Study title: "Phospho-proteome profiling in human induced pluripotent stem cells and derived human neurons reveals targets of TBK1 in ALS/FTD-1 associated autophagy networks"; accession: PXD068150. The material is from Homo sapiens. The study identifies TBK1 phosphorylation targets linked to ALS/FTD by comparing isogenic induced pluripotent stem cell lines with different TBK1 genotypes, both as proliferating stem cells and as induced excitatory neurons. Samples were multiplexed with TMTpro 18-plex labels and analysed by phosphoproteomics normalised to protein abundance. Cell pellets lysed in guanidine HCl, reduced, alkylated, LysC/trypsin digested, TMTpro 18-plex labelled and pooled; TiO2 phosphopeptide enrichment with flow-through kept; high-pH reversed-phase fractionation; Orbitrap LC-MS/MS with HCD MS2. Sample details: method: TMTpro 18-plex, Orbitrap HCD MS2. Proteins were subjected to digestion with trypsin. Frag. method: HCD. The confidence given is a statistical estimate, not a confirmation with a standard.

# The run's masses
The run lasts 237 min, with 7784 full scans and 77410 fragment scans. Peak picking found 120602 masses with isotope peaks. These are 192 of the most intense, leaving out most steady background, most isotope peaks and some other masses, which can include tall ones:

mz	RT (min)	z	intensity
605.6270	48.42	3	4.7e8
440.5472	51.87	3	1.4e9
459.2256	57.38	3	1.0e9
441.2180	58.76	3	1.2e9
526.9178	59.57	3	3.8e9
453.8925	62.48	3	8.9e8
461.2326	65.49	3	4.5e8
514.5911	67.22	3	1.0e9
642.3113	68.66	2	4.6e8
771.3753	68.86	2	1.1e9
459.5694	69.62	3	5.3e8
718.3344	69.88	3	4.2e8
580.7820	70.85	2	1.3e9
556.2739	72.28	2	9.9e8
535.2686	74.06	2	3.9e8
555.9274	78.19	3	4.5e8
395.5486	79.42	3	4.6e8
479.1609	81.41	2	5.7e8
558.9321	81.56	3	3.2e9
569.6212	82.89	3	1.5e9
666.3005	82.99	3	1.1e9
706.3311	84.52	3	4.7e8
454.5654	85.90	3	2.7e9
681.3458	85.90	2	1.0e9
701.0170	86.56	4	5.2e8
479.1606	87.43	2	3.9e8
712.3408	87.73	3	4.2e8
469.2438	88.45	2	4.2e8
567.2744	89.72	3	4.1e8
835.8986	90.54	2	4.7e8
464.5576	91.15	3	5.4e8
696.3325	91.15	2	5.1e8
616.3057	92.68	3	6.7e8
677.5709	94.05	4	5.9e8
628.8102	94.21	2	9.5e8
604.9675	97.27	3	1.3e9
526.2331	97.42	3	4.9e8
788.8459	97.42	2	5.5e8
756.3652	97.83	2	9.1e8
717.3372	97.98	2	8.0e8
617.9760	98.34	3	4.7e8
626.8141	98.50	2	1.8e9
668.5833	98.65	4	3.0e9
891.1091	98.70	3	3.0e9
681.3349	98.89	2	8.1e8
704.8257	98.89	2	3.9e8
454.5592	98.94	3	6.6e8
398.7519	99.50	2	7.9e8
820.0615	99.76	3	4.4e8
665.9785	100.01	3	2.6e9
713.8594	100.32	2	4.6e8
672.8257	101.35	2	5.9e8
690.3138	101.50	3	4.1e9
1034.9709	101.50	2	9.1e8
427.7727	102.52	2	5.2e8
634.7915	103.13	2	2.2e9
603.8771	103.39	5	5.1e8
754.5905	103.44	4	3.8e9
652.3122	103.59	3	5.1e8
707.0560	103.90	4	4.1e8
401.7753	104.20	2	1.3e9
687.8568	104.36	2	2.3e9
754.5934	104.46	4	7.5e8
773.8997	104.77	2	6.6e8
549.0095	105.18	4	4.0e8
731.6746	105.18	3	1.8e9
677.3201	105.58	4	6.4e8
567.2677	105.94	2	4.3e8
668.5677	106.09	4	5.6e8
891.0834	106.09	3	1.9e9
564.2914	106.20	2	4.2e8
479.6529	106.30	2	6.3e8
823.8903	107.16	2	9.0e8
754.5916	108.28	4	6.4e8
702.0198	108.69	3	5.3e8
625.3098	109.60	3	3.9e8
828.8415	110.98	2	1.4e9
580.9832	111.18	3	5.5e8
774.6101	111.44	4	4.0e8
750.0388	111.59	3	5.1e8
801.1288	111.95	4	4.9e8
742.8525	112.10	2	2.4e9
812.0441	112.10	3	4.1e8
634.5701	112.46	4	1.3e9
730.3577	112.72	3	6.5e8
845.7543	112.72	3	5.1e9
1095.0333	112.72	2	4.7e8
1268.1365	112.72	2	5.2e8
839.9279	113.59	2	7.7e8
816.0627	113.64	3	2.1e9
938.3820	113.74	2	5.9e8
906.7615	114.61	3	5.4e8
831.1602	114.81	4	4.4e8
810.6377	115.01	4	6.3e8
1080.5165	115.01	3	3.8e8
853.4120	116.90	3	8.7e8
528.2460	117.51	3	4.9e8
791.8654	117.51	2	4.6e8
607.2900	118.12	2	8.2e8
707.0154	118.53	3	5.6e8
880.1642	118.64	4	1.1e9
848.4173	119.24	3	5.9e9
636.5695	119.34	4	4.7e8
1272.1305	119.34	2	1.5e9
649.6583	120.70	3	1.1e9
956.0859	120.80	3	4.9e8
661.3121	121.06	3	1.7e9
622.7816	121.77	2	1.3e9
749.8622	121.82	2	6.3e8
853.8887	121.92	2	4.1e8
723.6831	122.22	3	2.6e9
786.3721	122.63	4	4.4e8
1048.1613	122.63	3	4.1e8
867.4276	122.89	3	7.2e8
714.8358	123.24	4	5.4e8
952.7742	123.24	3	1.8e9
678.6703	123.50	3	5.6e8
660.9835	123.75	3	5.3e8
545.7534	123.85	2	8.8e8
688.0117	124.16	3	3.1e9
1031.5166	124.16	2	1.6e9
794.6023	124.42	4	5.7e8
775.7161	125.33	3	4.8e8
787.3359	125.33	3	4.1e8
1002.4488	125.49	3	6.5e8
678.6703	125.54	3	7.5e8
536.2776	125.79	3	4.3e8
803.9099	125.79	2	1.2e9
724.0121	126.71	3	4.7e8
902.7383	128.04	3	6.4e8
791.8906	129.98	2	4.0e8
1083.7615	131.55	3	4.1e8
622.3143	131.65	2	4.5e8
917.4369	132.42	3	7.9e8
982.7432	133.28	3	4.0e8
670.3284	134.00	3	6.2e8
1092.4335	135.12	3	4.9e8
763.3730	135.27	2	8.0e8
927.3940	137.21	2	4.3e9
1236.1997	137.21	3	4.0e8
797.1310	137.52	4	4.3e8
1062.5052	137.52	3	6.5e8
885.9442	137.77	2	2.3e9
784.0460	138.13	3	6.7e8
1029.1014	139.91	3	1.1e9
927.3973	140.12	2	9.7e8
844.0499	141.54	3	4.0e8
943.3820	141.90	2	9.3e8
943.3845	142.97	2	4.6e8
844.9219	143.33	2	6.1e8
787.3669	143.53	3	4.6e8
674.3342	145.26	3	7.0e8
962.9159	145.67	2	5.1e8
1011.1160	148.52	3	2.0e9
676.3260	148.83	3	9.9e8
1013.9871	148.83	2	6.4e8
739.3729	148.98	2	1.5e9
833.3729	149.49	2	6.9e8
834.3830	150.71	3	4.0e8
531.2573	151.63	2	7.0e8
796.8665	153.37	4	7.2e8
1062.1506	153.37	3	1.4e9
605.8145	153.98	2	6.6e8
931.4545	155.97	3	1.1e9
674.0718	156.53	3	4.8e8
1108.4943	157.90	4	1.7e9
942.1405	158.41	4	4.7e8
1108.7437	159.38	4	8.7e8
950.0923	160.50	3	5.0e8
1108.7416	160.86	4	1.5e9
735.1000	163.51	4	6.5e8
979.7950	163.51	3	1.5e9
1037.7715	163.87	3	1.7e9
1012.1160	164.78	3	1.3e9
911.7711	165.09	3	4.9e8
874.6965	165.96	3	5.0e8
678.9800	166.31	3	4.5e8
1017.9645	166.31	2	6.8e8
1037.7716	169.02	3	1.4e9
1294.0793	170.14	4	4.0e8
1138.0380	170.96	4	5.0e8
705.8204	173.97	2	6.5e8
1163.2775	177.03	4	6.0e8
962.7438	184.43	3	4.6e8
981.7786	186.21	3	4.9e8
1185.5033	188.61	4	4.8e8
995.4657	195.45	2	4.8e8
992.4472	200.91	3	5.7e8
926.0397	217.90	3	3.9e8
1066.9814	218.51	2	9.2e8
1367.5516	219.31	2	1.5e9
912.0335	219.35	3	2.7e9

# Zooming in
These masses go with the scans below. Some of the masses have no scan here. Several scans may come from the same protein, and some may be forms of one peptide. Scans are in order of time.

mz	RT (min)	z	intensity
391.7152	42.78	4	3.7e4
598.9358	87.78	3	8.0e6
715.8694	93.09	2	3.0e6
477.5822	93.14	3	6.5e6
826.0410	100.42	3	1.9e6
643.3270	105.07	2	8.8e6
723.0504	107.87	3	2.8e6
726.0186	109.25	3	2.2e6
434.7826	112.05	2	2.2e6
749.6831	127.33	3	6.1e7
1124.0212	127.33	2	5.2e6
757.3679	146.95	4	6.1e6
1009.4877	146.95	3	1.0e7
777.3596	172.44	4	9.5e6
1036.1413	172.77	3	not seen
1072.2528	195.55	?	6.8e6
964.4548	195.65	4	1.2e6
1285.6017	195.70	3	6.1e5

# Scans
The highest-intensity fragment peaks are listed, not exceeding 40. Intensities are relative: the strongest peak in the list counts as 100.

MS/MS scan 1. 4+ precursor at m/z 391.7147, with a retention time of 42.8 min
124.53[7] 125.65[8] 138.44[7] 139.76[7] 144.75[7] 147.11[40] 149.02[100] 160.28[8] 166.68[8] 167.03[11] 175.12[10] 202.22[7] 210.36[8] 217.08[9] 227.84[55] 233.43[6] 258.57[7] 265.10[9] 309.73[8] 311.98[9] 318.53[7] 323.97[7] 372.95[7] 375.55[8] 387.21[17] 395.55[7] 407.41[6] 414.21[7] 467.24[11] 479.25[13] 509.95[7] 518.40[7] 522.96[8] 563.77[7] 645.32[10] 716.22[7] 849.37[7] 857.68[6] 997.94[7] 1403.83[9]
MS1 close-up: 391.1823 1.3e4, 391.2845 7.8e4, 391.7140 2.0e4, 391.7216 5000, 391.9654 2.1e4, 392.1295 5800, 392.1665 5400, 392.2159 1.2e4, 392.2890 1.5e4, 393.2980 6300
Rank 1: no peptide assigned

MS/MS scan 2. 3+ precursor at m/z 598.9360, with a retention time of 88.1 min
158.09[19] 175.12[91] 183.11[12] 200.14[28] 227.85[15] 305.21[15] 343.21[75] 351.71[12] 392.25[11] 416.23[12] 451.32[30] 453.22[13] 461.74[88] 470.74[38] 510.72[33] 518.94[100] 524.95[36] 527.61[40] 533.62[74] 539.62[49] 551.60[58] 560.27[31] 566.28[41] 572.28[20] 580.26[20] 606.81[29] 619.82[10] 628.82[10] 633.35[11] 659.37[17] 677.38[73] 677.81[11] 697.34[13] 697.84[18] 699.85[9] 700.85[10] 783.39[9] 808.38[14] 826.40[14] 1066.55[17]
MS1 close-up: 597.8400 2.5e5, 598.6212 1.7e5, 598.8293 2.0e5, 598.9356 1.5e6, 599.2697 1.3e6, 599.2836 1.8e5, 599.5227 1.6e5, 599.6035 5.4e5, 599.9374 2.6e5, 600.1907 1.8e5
Rank 1: [TMTpro]-STTT[Phospho]PPRC[Carbamidomethyl]S[Phospho]PAR
ID confidence: possible, 55%
Lower-ranked matches: [TMTpro]-ST[Phospho]TTPPRC[Carbamidomethyl]S[Phospho]PAR - unlikely, 20%; [TMTpro]-STT[Phospho]TPPRC[Carbamidomethyl]S[Phospho]PAR - unlikely, 10%
The fragments leave the site open.
Source protein: Helicase SRCAP (SRCAP, Q6ZRS2)
Identified fragments (first sequence): y1 +R = 175.12, y3 +PA = 343.21, y8++ = 510.72, b1 +[TMTpro]-S = 392.25, y1-NH3 = 158.09, y8-H3PO4++ = 461.74, b4-H3PO4 = 677.38, b9-H3PO4++ = 677.81, parent-H3PO4+++ = 566.28, cleaved tag = 305.21

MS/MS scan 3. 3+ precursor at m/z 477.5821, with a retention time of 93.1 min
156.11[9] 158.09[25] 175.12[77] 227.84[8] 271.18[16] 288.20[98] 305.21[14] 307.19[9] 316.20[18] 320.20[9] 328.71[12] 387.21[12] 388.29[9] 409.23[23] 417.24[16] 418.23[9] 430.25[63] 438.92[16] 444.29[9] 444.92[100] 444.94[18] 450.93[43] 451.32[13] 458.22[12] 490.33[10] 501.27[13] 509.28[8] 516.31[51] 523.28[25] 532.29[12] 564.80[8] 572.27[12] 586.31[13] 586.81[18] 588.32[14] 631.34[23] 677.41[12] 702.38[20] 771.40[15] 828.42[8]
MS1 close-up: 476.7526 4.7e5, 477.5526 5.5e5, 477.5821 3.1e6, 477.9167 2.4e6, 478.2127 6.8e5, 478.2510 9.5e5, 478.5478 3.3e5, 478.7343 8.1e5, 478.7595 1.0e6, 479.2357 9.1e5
Rank 1: [TMTpro]-RTS[Phospho]ADVEIR
ID confidence: probable, 90%
Lower-ranked matches: [TMTpro]-RT[Phospho]SADVEIR - unlikely, 5%
The fragments leave the site open.
Source protein: Helicase SRCAP (SRCAP, Q6ZRS2)
Identified fragments (first sequence): y1 +R = 175.12, y2 +I = 288.20, y3 +E = 417.24, y4 +V = 516.31, y5 +D = 631.34, y6 +A = 702.38, b5++ = 458.22, b7++ +VE = 572.27, y1-NH3 = 158.09, y2-NH3 = 271.18, y7-H3PO4 = 771.40, b3-H3PO4++ = 316.20, b5-H3PO4++ = 409.23, b7-H3PO4++ = 523.28, parent-H3PO4+++ = 444.92, cleaved tag = 305.21

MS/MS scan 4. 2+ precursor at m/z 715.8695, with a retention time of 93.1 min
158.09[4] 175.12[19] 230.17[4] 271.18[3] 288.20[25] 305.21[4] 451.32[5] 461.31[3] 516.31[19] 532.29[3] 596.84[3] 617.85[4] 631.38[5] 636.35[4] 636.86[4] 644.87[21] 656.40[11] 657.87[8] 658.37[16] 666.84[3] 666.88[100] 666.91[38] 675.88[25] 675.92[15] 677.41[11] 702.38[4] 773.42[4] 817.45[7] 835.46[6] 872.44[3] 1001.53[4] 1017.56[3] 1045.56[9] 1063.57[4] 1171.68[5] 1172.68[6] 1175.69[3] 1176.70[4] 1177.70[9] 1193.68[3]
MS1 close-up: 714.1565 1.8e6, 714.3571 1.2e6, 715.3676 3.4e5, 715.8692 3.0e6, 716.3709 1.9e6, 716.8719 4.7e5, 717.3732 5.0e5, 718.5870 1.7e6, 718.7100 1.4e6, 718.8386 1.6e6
Same neutral mass as scan 3, at another charge and at about the same time. Recurring here: scan 3's y1, y2, y4 and y6.
Rank 1: [TMTpro]-RTS[Phospho]ADVEIR
ID confidence: likely, 75%
Lower-ranked matches: [TMTpro]-RT[Phospho]SADVEIR - unlikely, 25%
The fragments leave the site open.
Source protein: Helicase SRCAP (SRCAP, Q6ZRS2)
Identified fragments (first sequence): y1 +R = 175.12, y2 +I = 288.20, y4 +VE = 516.31, y6 +AD = 702.38, b1 +[TMTpro]-R = 461.31, y1-NH3 = 158.09, y2-NH3 = 271.18, y8-H3PO4 = 872.44, b3-H3PO4 = 631.38, b5-H3PO4 = 817.45, b7-H3PO4 = 1045.56, parent-H3PO4++ = 666.88, cleaved tag = 305.21

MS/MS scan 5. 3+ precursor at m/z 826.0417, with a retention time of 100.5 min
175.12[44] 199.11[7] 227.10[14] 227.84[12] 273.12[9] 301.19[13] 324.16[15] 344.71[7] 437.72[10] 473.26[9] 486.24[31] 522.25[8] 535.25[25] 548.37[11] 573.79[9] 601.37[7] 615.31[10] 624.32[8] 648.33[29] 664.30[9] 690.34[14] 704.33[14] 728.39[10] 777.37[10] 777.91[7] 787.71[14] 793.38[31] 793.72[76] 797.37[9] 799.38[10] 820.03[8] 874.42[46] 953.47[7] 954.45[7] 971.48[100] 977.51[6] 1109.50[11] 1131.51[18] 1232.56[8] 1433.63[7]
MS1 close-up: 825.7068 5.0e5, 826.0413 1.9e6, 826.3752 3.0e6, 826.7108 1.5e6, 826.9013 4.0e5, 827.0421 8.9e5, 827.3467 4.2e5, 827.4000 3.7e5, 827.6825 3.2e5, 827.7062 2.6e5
Rank 1: [TMTpro]-RAS[Phospho]SAGESNTC[Carbamidomethyl]PPEIGTSDR
ID confidence: probable, 95%
Source protein: Pleckstrin homology domain-containing family G member 1 (PLEKHG1, Q9ULL1)
Identified fragments: y1 +R = 175.12, y5 = 535.25, y6 +I = 648.33, y7 +E = 777.37, y8 +P = 874.42, y8++ = 437.72, y9 +P = 971.48, y9++ = 486.24, y10 +C[Carbamidomethyl] = 1131.51, y11 +T = 1232.56, y13 +SN = 1433.63, b7++ = 522.25, y2-NH3 = 273.12, y9-H2O = 953.47, y9-NH3 = 954.45, b3-H3PO4 = 601.37, b3-H3PO4++ = 301.19, b4-H3PO4++ = 344.71, b7-H3PO4++ = 473.26, b9-H3PO4++ = 573.79, b10-H3PO4++ = 624.32, b10-H2O++ = 664.30, b11-H3PO4++ = 704.33, parent-H3PO4+++ = 793.38, parent-H2O+++ = 820.03, int. PE-CO = 199.11, int. PE = 227.10, int. PPE = 324.16, parent-H3PO4+++ 13C = 793.72

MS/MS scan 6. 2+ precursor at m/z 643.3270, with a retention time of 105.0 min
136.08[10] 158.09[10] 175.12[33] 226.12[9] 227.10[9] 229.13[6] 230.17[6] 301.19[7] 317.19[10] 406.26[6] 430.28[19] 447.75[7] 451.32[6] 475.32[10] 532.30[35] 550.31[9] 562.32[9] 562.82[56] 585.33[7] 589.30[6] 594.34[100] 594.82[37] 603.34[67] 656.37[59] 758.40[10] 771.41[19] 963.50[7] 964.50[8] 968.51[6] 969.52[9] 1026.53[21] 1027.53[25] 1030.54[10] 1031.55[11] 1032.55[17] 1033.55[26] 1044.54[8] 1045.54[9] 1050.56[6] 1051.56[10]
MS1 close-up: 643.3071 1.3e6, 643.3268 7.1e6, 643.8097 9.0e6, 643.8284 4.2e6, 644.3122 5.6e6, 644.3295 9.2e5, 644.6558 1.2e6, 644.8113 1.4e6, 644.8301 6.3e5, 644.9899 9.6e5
Rank 1: [TMTpro]-TGS[Phospho]PELAAR
ID confidence: confident, 99%
Source protein: Protein turtle homolog B (IGSF9B, Q9UPX0)
Identified fragments: y1 +R = 175.12, y3 +AA = 317.19, y4 +L = 430.28, y6 +PE = 656.37, b1 +[TMTpro]-T = 406.26, y1-NH3 = 158.09, y2-NH3 = 229.13, b3-H3PO4 = 532.30, b5-H3PO4 = 758.40, parent-H3PO4++ = 594.34

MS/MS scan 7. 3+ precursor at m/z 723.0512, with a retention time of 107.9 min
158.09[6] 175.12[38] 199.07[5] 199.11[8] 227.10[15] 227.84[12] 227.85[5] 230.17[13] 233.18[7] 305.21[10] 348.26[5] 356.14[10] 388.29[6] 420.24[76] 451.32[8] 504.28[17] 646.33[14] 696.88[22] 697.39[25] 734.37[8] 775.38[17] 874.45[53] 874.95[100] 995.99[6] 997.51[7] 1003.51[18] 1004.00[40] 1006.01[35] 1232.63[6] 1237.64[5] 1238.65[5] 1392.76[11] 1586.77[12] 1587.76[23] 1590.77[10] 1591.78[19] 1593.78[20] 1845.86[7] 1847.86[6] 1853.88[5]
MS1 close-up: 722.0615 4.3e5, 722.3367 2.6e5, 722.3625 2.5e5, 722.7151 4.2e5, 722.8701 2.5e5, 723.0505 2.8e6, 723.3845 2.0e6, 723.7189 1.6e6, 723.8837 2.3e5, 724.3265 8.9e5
Rank 1: [TMTpro]-DPEEPEK[TMTpro]TELSER
ID confidence: confident, 99%
Source protein: Peptidylprolyl isomerase domain and WD repeat-containing protein 1 (PPWD1, Q96BP3)
Identified fragments: y1 +R = 175.12, y4 +LSE = 504.28, y6 +TE = 734.37, y9 +PEK[TMTpro] = 1392.76, y9++ = 696.88, y12++ +PEE = 874.45, b1 +[TMTpro]-D = 420.24, b3 +PE = 646.33, b4 +E = 775.38, y1-NH3 = 158.09, int. PEE = 356.14, cleaved tag = 305.21, y9++ 13C = 697.39, y12++ 13C = 874.95

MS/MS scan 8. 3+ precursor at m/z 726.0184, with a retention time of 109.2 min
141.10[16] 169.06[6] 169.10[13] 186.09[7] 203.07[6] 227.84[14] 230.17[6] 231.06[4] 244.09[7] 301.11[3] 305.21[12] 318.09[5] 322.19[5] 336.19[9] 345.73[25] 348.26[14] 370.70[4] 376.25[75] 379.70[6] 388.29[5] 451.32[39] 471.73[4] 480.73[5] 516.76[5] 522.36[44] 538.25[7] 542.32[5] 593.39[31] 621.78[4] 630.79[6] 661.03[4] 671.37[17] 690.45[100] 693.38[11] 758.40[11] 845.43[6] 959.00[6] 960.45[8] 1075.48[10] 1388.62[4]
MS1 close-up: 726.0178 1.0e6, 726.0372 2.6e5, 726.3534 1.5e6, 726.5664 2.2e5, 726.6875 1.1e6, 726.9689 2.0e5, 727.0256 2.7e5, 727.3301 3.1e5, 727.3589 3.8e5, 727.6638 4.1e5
Rank 1: [TMTpro]-APS[Phospho]ESSDDQGQPAAK[TMTpro]
ID confidence: probable, 95%
Source protein: Protein turtle homolog B (IGSF9B, Q9UPX0)
Identified fragments: y1 +K[TMTpro] = 451.32, y2 +A = 522.36, y3 +A = 593.39, y4 +P = 690.45, y4++ = 345.73, b1 +[TMTpro]-A = 376.25, b3-H3PO4 = 542.32, b4-H3PO4 = 671.37, b5-H3PO4 = 758.40, b6-H3PO4 = 845.43, b7-H3PO4 = 960.45, b8-H3PO4 = 1075.48, b11-H3PO4 = 1388.62, a1 = 348.26, int. PA-CO = 141.10, int. PA = 169.10, int. QG = 186.09, int. SD = 203.07, int. DD = 231.06, int. DQ = 244.09, int. DQG = 301.11, int. SDD = 318.09, cleaved tag = 305.21

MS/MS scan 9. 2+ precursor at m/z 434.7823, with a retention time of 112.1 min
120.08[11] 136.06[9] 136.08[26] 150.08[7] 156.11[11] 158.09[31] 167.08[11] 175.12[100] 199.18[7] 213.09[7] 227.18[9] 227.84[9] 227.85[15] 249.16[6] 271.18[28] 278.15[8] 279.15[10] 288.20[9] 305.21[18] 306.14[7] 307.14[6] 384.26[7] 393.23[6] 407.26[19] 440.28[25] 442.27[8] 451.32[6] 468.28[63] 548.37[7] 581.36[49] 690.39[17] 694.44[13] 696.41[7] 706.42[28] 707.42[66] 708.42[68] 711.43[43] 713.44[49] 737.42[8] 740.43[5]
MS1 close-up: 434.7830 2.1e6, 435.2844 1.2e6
Rank 1: [Acetyl]-AVLAALLR
ID confidence: likely, 75%
Source protein: Acetyl-CoA acetyltransferase, mitochondrial (ACAT1, P24752), if the peptide is right
Identified fragments: y1 +R = 175.12, y2 +L = 288.20, b5 = 468.28, b6 +L = 581.36, b7 +L = 694.44, y1-NH3 = 158.09, y2-NH3 = 271.18, y3-NH3 = 384.26, a5 = 440.28

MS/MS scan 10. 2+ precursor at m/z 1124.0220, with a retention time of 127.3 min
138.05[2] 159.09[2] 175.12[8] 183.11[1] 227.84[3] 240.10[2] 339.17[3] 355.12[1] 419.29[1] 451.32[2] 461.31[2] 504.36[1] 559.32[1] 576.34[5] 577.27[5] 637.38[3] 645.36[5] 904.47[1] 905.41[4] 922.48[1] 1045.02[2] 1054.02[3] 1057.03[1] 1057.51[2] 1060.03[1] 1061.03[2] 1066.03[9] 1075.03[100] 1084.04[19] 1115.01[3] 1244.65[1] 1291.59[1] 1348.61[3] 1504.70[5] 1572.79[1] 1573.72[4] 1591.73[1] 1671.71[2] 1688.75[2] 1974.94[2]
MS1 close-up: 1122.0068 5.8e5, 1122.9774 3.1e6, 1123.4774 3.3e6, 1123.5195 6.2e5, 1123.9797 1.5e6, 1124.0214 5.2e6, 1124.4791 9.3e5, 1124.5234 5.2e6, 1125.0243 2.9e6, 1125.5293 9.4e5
Rank 1: [TMTpro]-RDS[Phospho]GVGSGLEAQESWER
ID confidence: confident, 99%
Source protein: Sterol regulatory element-binding protein cleavage-activating protein (SCAP, Q12770)
Identified fragments: y1 +R = 175.12, y4 +SWE = 577.27, y7 +AQE = 905.41, y11 = 1291.59, y12 +G = 1348.61, y14 +GV = 1504.70, y15 +S[Phospho] = 1671.71, b1 +[TMTpro]-R = 461.31, b2 +D = 576.34, y15-H3PO4 = 1573.72, y16-H3PO4 = 1688.75, b2-NH3 = 559.32, b3-H3PO4 = 645.36, b10-H3PO4 = 1244.65, b13-H3PO4 = 1572.79, b16-H3PO4 = 1974.94, parent-H3PO4++ = 1075.03, parent-H2O++ = 1115.01, imm(W) = 159.09

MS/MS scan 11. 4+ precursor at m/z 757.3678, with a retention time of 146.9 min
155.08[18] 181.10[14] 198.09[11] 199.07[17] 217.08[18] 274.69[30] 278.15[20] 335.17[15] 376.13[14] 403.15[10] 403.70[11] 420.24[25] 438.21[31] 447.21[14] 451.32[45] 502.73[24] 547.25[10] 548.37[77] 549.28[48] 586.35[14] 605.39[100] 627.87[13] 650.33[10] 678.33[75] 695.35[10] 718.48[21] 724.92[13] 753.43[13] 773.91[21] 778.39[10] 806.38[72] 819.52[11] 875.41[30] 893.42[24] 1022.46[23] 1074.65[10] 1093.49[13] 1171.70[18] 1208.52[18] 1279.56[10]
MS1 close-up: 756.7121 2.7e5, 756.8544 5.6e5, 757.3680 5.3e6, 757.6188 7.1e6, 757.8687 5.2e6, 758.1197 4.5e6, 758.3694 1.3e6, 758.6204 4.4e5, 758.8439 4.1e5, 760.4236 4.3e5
Rank 1: [TMTpro]-DEEQSEADAGSGPPT[Phospho]PGPTTLGPK[TMTpro]
ID confidence: confident, 98%
Source protein: Helicase SRCAP (SRCAP, Q6ZRS2)
Identified fragments: y1 +K[TMTpro] = 451.32, y2 +P = 548.37, y2++ = 274.69, y3 +G = 605.39, y4 +L = 718.48, y5 +T = 819.52, y8 +GPT = 1074.65, y9 +P = 1171.70, y9++ = 586.35, y12++ +PPT[Phospho] = 773.91, b1 +[TMTpro]-D = 420.24, b2 +E = 549.28, b3 +E = 678.33, b4 +Q = 806.38, b5 +S = 893.42, b6 +E = 1022.46, b7 +A = 1093.49, b8 +D = 1208.52, b9 +A = 1279.56, y10-H3PO4++ = 627.87, y12-H3PO4++ = 724.92, y13-H3PO4++ = 753.43, b5-H2O = 875.41, a3 = 650.33, a4 = 778.39, int. GP = 155.08, int. SE-H2O = 199.07, int. SE = 217.08, int. PPT[Phospho] = 376.13, int. SEAD = 403.15

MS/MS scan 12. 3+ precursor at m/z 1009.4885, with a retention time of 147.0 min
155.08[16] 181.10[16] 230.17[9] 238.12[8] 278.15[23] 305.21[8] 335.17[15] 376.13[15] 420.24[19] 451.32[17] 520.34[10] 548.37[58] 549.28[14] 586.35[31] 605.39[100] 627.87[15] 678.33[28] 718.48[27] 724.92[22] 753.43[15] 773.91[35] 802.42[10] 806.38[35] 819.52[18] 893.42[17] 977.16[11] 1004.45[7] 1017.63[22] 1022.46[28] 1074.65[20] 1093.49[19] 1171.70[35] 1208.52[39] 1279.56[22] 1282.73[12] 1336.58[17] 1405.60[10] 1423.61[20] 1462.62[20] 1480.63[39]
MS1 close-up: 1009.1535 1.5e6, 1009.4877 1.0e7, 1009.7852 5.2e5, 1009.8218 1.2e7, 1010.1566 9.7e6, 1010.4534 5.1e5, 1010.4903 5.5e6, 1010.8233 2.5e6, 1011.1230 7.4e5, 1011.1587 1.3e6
Same neutral mass as scan 11, at another charge and at about the same time. Recurring here: scan 11's y2, y3, y4, y5, y8, y9, y9++ and y12++.
Rank 1: [TMTpro]-DEEQSEADAGSGPPT[Phospho]PGPTTLGPK[TMTpro]
ID confidence: confident, 99%
Source protein: Helicase SRCAP (SRCAP, Q6ZRS2)
Identified fragments: y1 +K[TMTpro] = 451.32, y2 +P = 548.37, y3 +G = 605.39, y4 +L = 718.48, y5 +T = 819.52, y7 +PT = 1017.63, y8 +G = 1074.65, y9 +P = 1171.70, y9++ = 586.35, y12++ +PPT[Phospho] = 773.91, y13++ +G = 802.42, b1 +[TMTpro]-D = 420.24, b2 +E = 549.28, b3 +E = 678.33, b4 +Q = 806.38, b5 +S = 893.42, b6 +E = 1022.46, b7 +A = 1093.49, b8 +D = 1208.52, b9 +A = 1279.56, b10 +G = 1336.58, b11 +S = 1423.61, b12 +G = 1480.63, y10-H3PO4++ = 627.87, y12-H3PO4++ = 724.92, y13-H3PO4++ = 753.43, b6-H2O = 1004.45, b11-H2O = 1405.60, b12-H2O = 1462.62, int. GP = 155.08, int. PPT[Phospho] = 376.13, cleaved tag = 305.21

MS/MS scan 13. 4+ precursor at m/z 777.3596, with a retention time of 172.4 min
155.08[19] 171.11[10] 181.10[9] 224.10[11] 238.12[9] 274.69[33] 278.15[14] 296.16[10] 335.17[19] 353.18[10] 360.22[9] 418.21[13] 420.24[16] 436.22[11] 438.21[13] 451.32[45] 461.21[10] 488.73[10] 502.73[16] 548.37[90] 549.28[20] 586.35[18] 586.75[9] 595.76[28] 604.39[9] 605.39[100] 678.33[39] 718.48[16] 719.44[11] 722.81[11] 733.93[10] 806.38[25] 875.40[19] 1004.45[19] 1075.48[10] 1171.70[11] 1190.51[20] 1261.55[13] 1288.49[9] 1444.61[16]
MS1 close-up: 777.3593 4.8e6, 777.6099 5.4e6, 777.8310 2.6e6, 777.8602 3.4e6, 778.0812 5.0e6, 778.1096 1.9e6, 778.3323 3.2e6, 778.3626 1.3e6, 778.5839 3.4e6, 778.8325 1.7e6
Against scan 12, the neutral mass is about 79.97 Da heavier. The peaks in common include scan 12's b3, b4, y1, y2, y3, y4, y9 and y9++. Moved by the same mass: that scan's b8 to 1288.49.
Rank 1: [TMTpro]-DEEQS[Phospho]EADAGS[Phospho]GPPTPGPTTLGPK[TMTpro]
ID confidence: likely, 80%
Lower-ranked matches: [TMTpro]-DEEQS[Phospho]EADAGSGPPT[Phospho]PGPTTLGPK[TMTpro] - unlikely, 15%
The fragments leave the site open.
Source protein: Helicase SRCAP (SRCAP, Q6ZRS2)
Identified fragments (first sequence): y1 +K[TMTpro] = 451.32, y2 +P = 548.37, y2++ = 274.69, y3 +G = 605.39, y4 +L = 718.48, y9 = 1171.70, y9++ = 586.35, y12++ +PPT = 733.93, b1 +[TMTpro]-D = 420.24, b2 +E = 549.28, b3 +E = 678.33, b4 +Q = 806.38, b8 = 1288.49, b5-H3PO4 = 875.40, b6-H3PO4 = 1004.45, b7-H3PO4 = 1075.48, b8-H3PO4 = 1190.51, b9-H3PO4 = 1261.55, int. GP = 155.08, int. LG = 171.11, int. PPT-H2O = 278.15, int. PPT = 296.16, int. GPPT = 353.18

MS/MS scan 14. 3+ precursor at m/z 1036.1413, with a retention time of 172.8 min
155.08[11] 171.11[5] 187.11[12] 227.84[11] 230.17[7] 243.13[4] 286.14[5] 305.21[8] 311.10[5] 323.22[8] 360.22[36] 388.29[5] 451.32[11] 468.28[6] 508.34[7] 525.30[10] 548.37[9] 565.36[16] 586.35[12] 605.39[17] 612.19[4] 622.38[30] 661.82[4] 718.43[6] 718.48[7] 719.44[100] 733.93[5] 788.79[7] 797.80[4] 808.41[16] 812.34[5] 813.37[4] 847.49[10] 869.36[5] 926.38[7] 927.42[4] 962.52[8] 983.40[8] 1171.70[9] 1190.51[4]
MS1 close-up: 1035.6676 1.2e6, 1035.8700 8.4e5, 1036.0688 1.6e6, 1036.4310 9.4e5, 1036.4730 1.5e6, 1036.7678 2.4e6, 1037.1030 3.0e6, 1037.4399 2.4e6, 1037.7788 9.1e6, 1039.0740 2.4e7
Relative to scan 12, the neutral mass is about 79.96 Da heavier. Recurring here: that scan's y1, y2, y3, y4, y9 and y9++.
Rank 1: [TMTpro]-DEEQS[Phospho]EADAGS[Phospho]GPPTPGPTTLGPK[TMTpro]
ID confidence: likely, 70%
Lower-ranked matches: [TMTpro]-DEEQS[Phospho]EADAGSGPPT[Phospho]PGPTTLGPK[TMTpro] - unlikely, 20%
The fragments leave the site open.
Source protein: Helicase SRCAP (SRCAP, Q6ZRS2)
Identified fragments (first sequence): y1 +K[TMTpro] = 451.32, y2 +P = 548.37, y3 +G = 605.39, y4 +L = 718.48, y9 = 1171.70, y9++ = 586.35, y12++ +PPT = 733.93, b8-H3PO4 = 1190.51, cleaved tag = 305.21

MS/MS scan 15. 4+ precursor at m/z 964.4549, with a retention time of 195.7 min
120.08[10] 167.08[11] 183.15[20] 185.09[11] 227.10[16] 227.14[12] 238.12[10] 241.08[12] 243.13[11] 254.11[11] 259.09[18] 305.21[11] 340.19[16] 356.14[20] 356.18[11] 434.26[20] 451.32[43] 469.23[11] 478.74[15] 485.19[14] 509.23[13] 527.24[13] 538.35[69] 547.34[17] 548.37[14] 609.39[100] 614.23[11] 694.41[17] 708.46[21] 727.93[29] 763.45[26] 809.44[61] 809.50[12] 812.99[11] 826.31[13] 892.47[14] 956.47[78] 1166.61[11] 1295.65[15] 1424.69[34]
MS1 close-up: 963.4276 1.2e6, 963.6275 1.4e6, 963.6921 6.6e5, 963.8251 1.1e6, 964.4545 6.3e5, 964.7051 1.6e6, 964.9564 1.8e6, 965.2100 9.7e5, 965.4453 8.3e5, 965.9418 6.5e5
Rank 1: [TMTpro]-ELFDM[Oxidation]PLEEPSSSS[Phospho]VPSAPEEEEETVASK[TMTpro]
ID confidence: unlikely, 20%
Lower-ranked matches: [TMTpro]-ELFDM[Oxidation]PLEEPSS[Phospho]SSVPSAPEEEEETVASK[TMTpro] - unlikely, 20%; [TMTpro]-ELFDM[Oxidation]PLEEPSSS[Phospho]SVPSAPEEEEETVASK[TMTpro] - unlikely, 20%; [TMTpro]-ELFDM[Oxidation]PLEEPS[Phospho]SSSVPSAPEEEEETVASK[TMTpro] - unlikely, 15%
The fragments leave the site open.
Source protein: Helicase SRCAP (SRCAP, Q6ZRS2), if the peptide is right
Identified fragments (first sequence): y1 +K[TMTpro] = 451.32, y2 +S = 538.35, y3 +A = 609.39, y4 +V = 708.46, y5 +T = 809.50, b1 +[TMTpro]-E = 434.26, b2 +L = 547.34, b3 +F = 694.41, b4 +D = 809.44, b5 +M[Oxidation] = 956.47, b7 +PL = 1166.61, b8 +E = 1295.65, b9 +E = 1424.69, b5-CH4SO = 892.47, int. PS-H2O = 167.08, int. PS = 185.09, int. EP = 227.10, int. EE-H2O = 241.08, int. LE = 243.13, int. EE = 259.09, int. PLE = 340.19, int. EEP = 356.14, int. PLEE = 469.23, int. PEEE = 485.19, int. PEEEE = 614.23, imm(F) = 120.08, cleaved tag = 305.21

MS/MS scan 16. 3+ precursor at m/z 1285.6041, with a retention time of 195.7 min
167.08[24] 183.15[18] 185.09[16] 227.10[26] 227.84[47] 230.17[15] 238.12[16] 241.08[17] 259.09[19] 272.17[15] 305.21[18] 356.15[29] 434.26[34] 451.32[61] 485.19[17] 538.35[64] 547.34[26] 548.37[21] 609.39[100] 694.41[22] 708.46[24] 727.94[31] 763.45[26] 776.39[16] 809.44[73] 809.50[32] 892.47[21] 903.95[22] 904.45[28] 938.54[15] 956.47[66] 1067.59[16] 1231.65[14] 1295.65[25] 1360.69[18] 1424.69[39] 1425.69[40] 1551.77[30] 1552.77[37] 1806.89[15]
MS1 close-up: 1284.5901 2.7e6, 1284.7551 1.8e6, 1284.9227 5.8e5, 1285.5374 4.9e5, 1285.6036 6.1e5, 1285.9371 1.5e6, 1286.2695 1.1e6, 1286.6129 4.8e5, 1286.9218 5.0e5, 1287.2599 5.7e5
Rank 1: [TMTpro]-ELFDM[Oxidation]PLEEPSS[Phospho]SSVPSAPEEEEETVASK[TMTpro]
ID confidence: unlikely, 25%
Lower-ranked matches: [TMTpro]-ELFDM[Oxidation]PLEEPSSS[Phospho]SVPSAPEEEEETVASK[TMTpro] - unlikely, 25%; [TMTpro]-ELFDM[Oxidation]PLEEPS[Phospho]SSSVPSAPEEEEETVASK[TMTpro] - unlikely, 25%; [TMTpro]-ELFDM[Oxidation]PLEEPSSSS[Phospho]VPSAPEEEEETVASK[TMTpro] - unlikely, 20%
The fragments leave the site open.
Source protein: Helicase SRCAP (SRCAP, Q6ZRS2)
Identified fragments (first sequence): y1 +K[TMTpro] = 451.32, y2 +S = 538.35, y3 +A = 609.39, y4 +V = 708.46, y5 +T = 809.50, y6 +E = 938.54, y7 +E = 1067.59, y11 = 1551.77, y11++ = 776.39, y14 +PSA = 1806.89, y14++ = 903.95, b1 +[TMTpro]-E = 434.26, b2 +L = 547.34, b3 +F = 694.41, b4 +D = 809.44, b5 +M[Oxidation] = 956.47, b8 +PLE = 1295.65, b9 +E = 1424.69, b5-CH4SO = 892.47, b8-CH4SO = 1231.65, b9-CH4SO = 1360.69, int. PS-H2O = 167.08, int. PS = 185.09, int. EP = 227.10, int. EE-H2O = 241.08, int. EE = 259.09, int. EEP = 356.15, int. PEEE = 485.19, cleaved tag = 305.21, y14++ 13C = 904.45, b9 13C = 1425.69, y11 13C = 1552.77

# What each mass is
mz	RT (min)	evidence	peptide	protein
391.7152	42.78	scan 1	unlabelled	-
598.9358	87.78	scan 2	[TMTpro]-STTT[Phospho]PPRC[Carbamidomethyl]S[Phospho]PAR (site uncertain)	SRCAP
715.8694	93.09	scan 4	[TMTpro]-RTS[Phospho]ADVEIR (site uncertain)	SRCAP
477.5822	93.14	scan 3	[TMTpro]-RTS[Phospho]ADVEIR (site uncertain)	SRCAP
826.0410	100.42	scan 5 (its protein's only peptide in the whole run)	[TMTpro]-RAS[Phospho]SAGESNTC[Carbamidomethyl]PPEIGTSDR	PLEKHG1 (rests on one peptide)
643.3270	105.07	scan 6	[TMTpro]-TGS[Phospho]PELAAR	IGSF9B
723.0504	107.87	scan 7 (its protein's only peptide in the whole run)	[TMTpro]-DPEEPEK[TMTpro]TELSER	PPWD1 (rests on one peptide)
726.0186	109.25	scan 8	[TMTpro]-APS[Phospho]ESSDDQGQPAAK[TMTpro]	IGSF9B
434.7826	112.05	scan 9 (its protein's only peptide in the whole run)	[Acetyl]-AVLAALLR (uncertain)	ACAT1, if the peptide is right (rests on one peptide)
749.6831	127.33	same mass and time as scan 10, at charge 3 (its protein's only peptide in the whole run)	[TMTpro]-RDS[Phospho]GVGSGLEAQESWER	SCAP (rests on one peptide)
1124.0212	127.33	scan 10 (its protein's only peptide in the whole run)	[TMTpro]-RDS[Phospho]GVGSGLEAQESWER	SCAP (rests on one peptide)
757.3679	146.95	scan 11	[TMTpro]-DEEQSEADAGSGPPT[Phospho]PGPTTLGPK[TMTpro]	SRCAP
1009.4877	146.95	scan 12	[TMTpro]-DEEQSEADAGSGPPT[Phospho]PGPTTLGPK[TMTpro]	SRCAP
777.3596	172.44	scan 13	[TMTpro]-DEEQS[Phospho]EADAGS[Phospho]GPPTPGPTTLGPK[TMTpro] (site uncertain)	SRCAP
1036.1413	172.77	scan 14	[TMTpro]-DEEQS[Phospho]EADAGS[Phospho]GPPTPGPTTLGPK[TMTpro] (site uncertain)	SRCAP
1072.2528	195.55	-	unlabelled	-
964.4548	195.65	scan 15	[TMTpro]-ELFDM[Oxidation]PLEEPSSSS[Phospho]VPSAPEEEEETVASK[TMTpro] (only a guess)	SRCAP, if the peptide is right
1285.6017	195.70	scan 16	[TMTpro]-ELFDM[Oxidation]PLEEPSS[Phospho]SSVPSAPEEEEETVASK[TMTpro] (site uncertain)	SRCAP

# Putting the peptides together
- Scans 2, 3, 4, 11, 12, 13, 14 and 16: 4 peptides of Helicase SRCAP (SRCAP, Q6ZRS2). These scans cover residues 558-581, 2208-2236, 2422-2433 and 2723-2731 of its 3230 residues. Scan 15 may belong here too.
- Scans 6 and 8: 2 peptides of Protein turtle homolog B (IGSF9B, Q9UPX0). These scans cover residues 792-806 and 1213-1221 of its 1349 residues.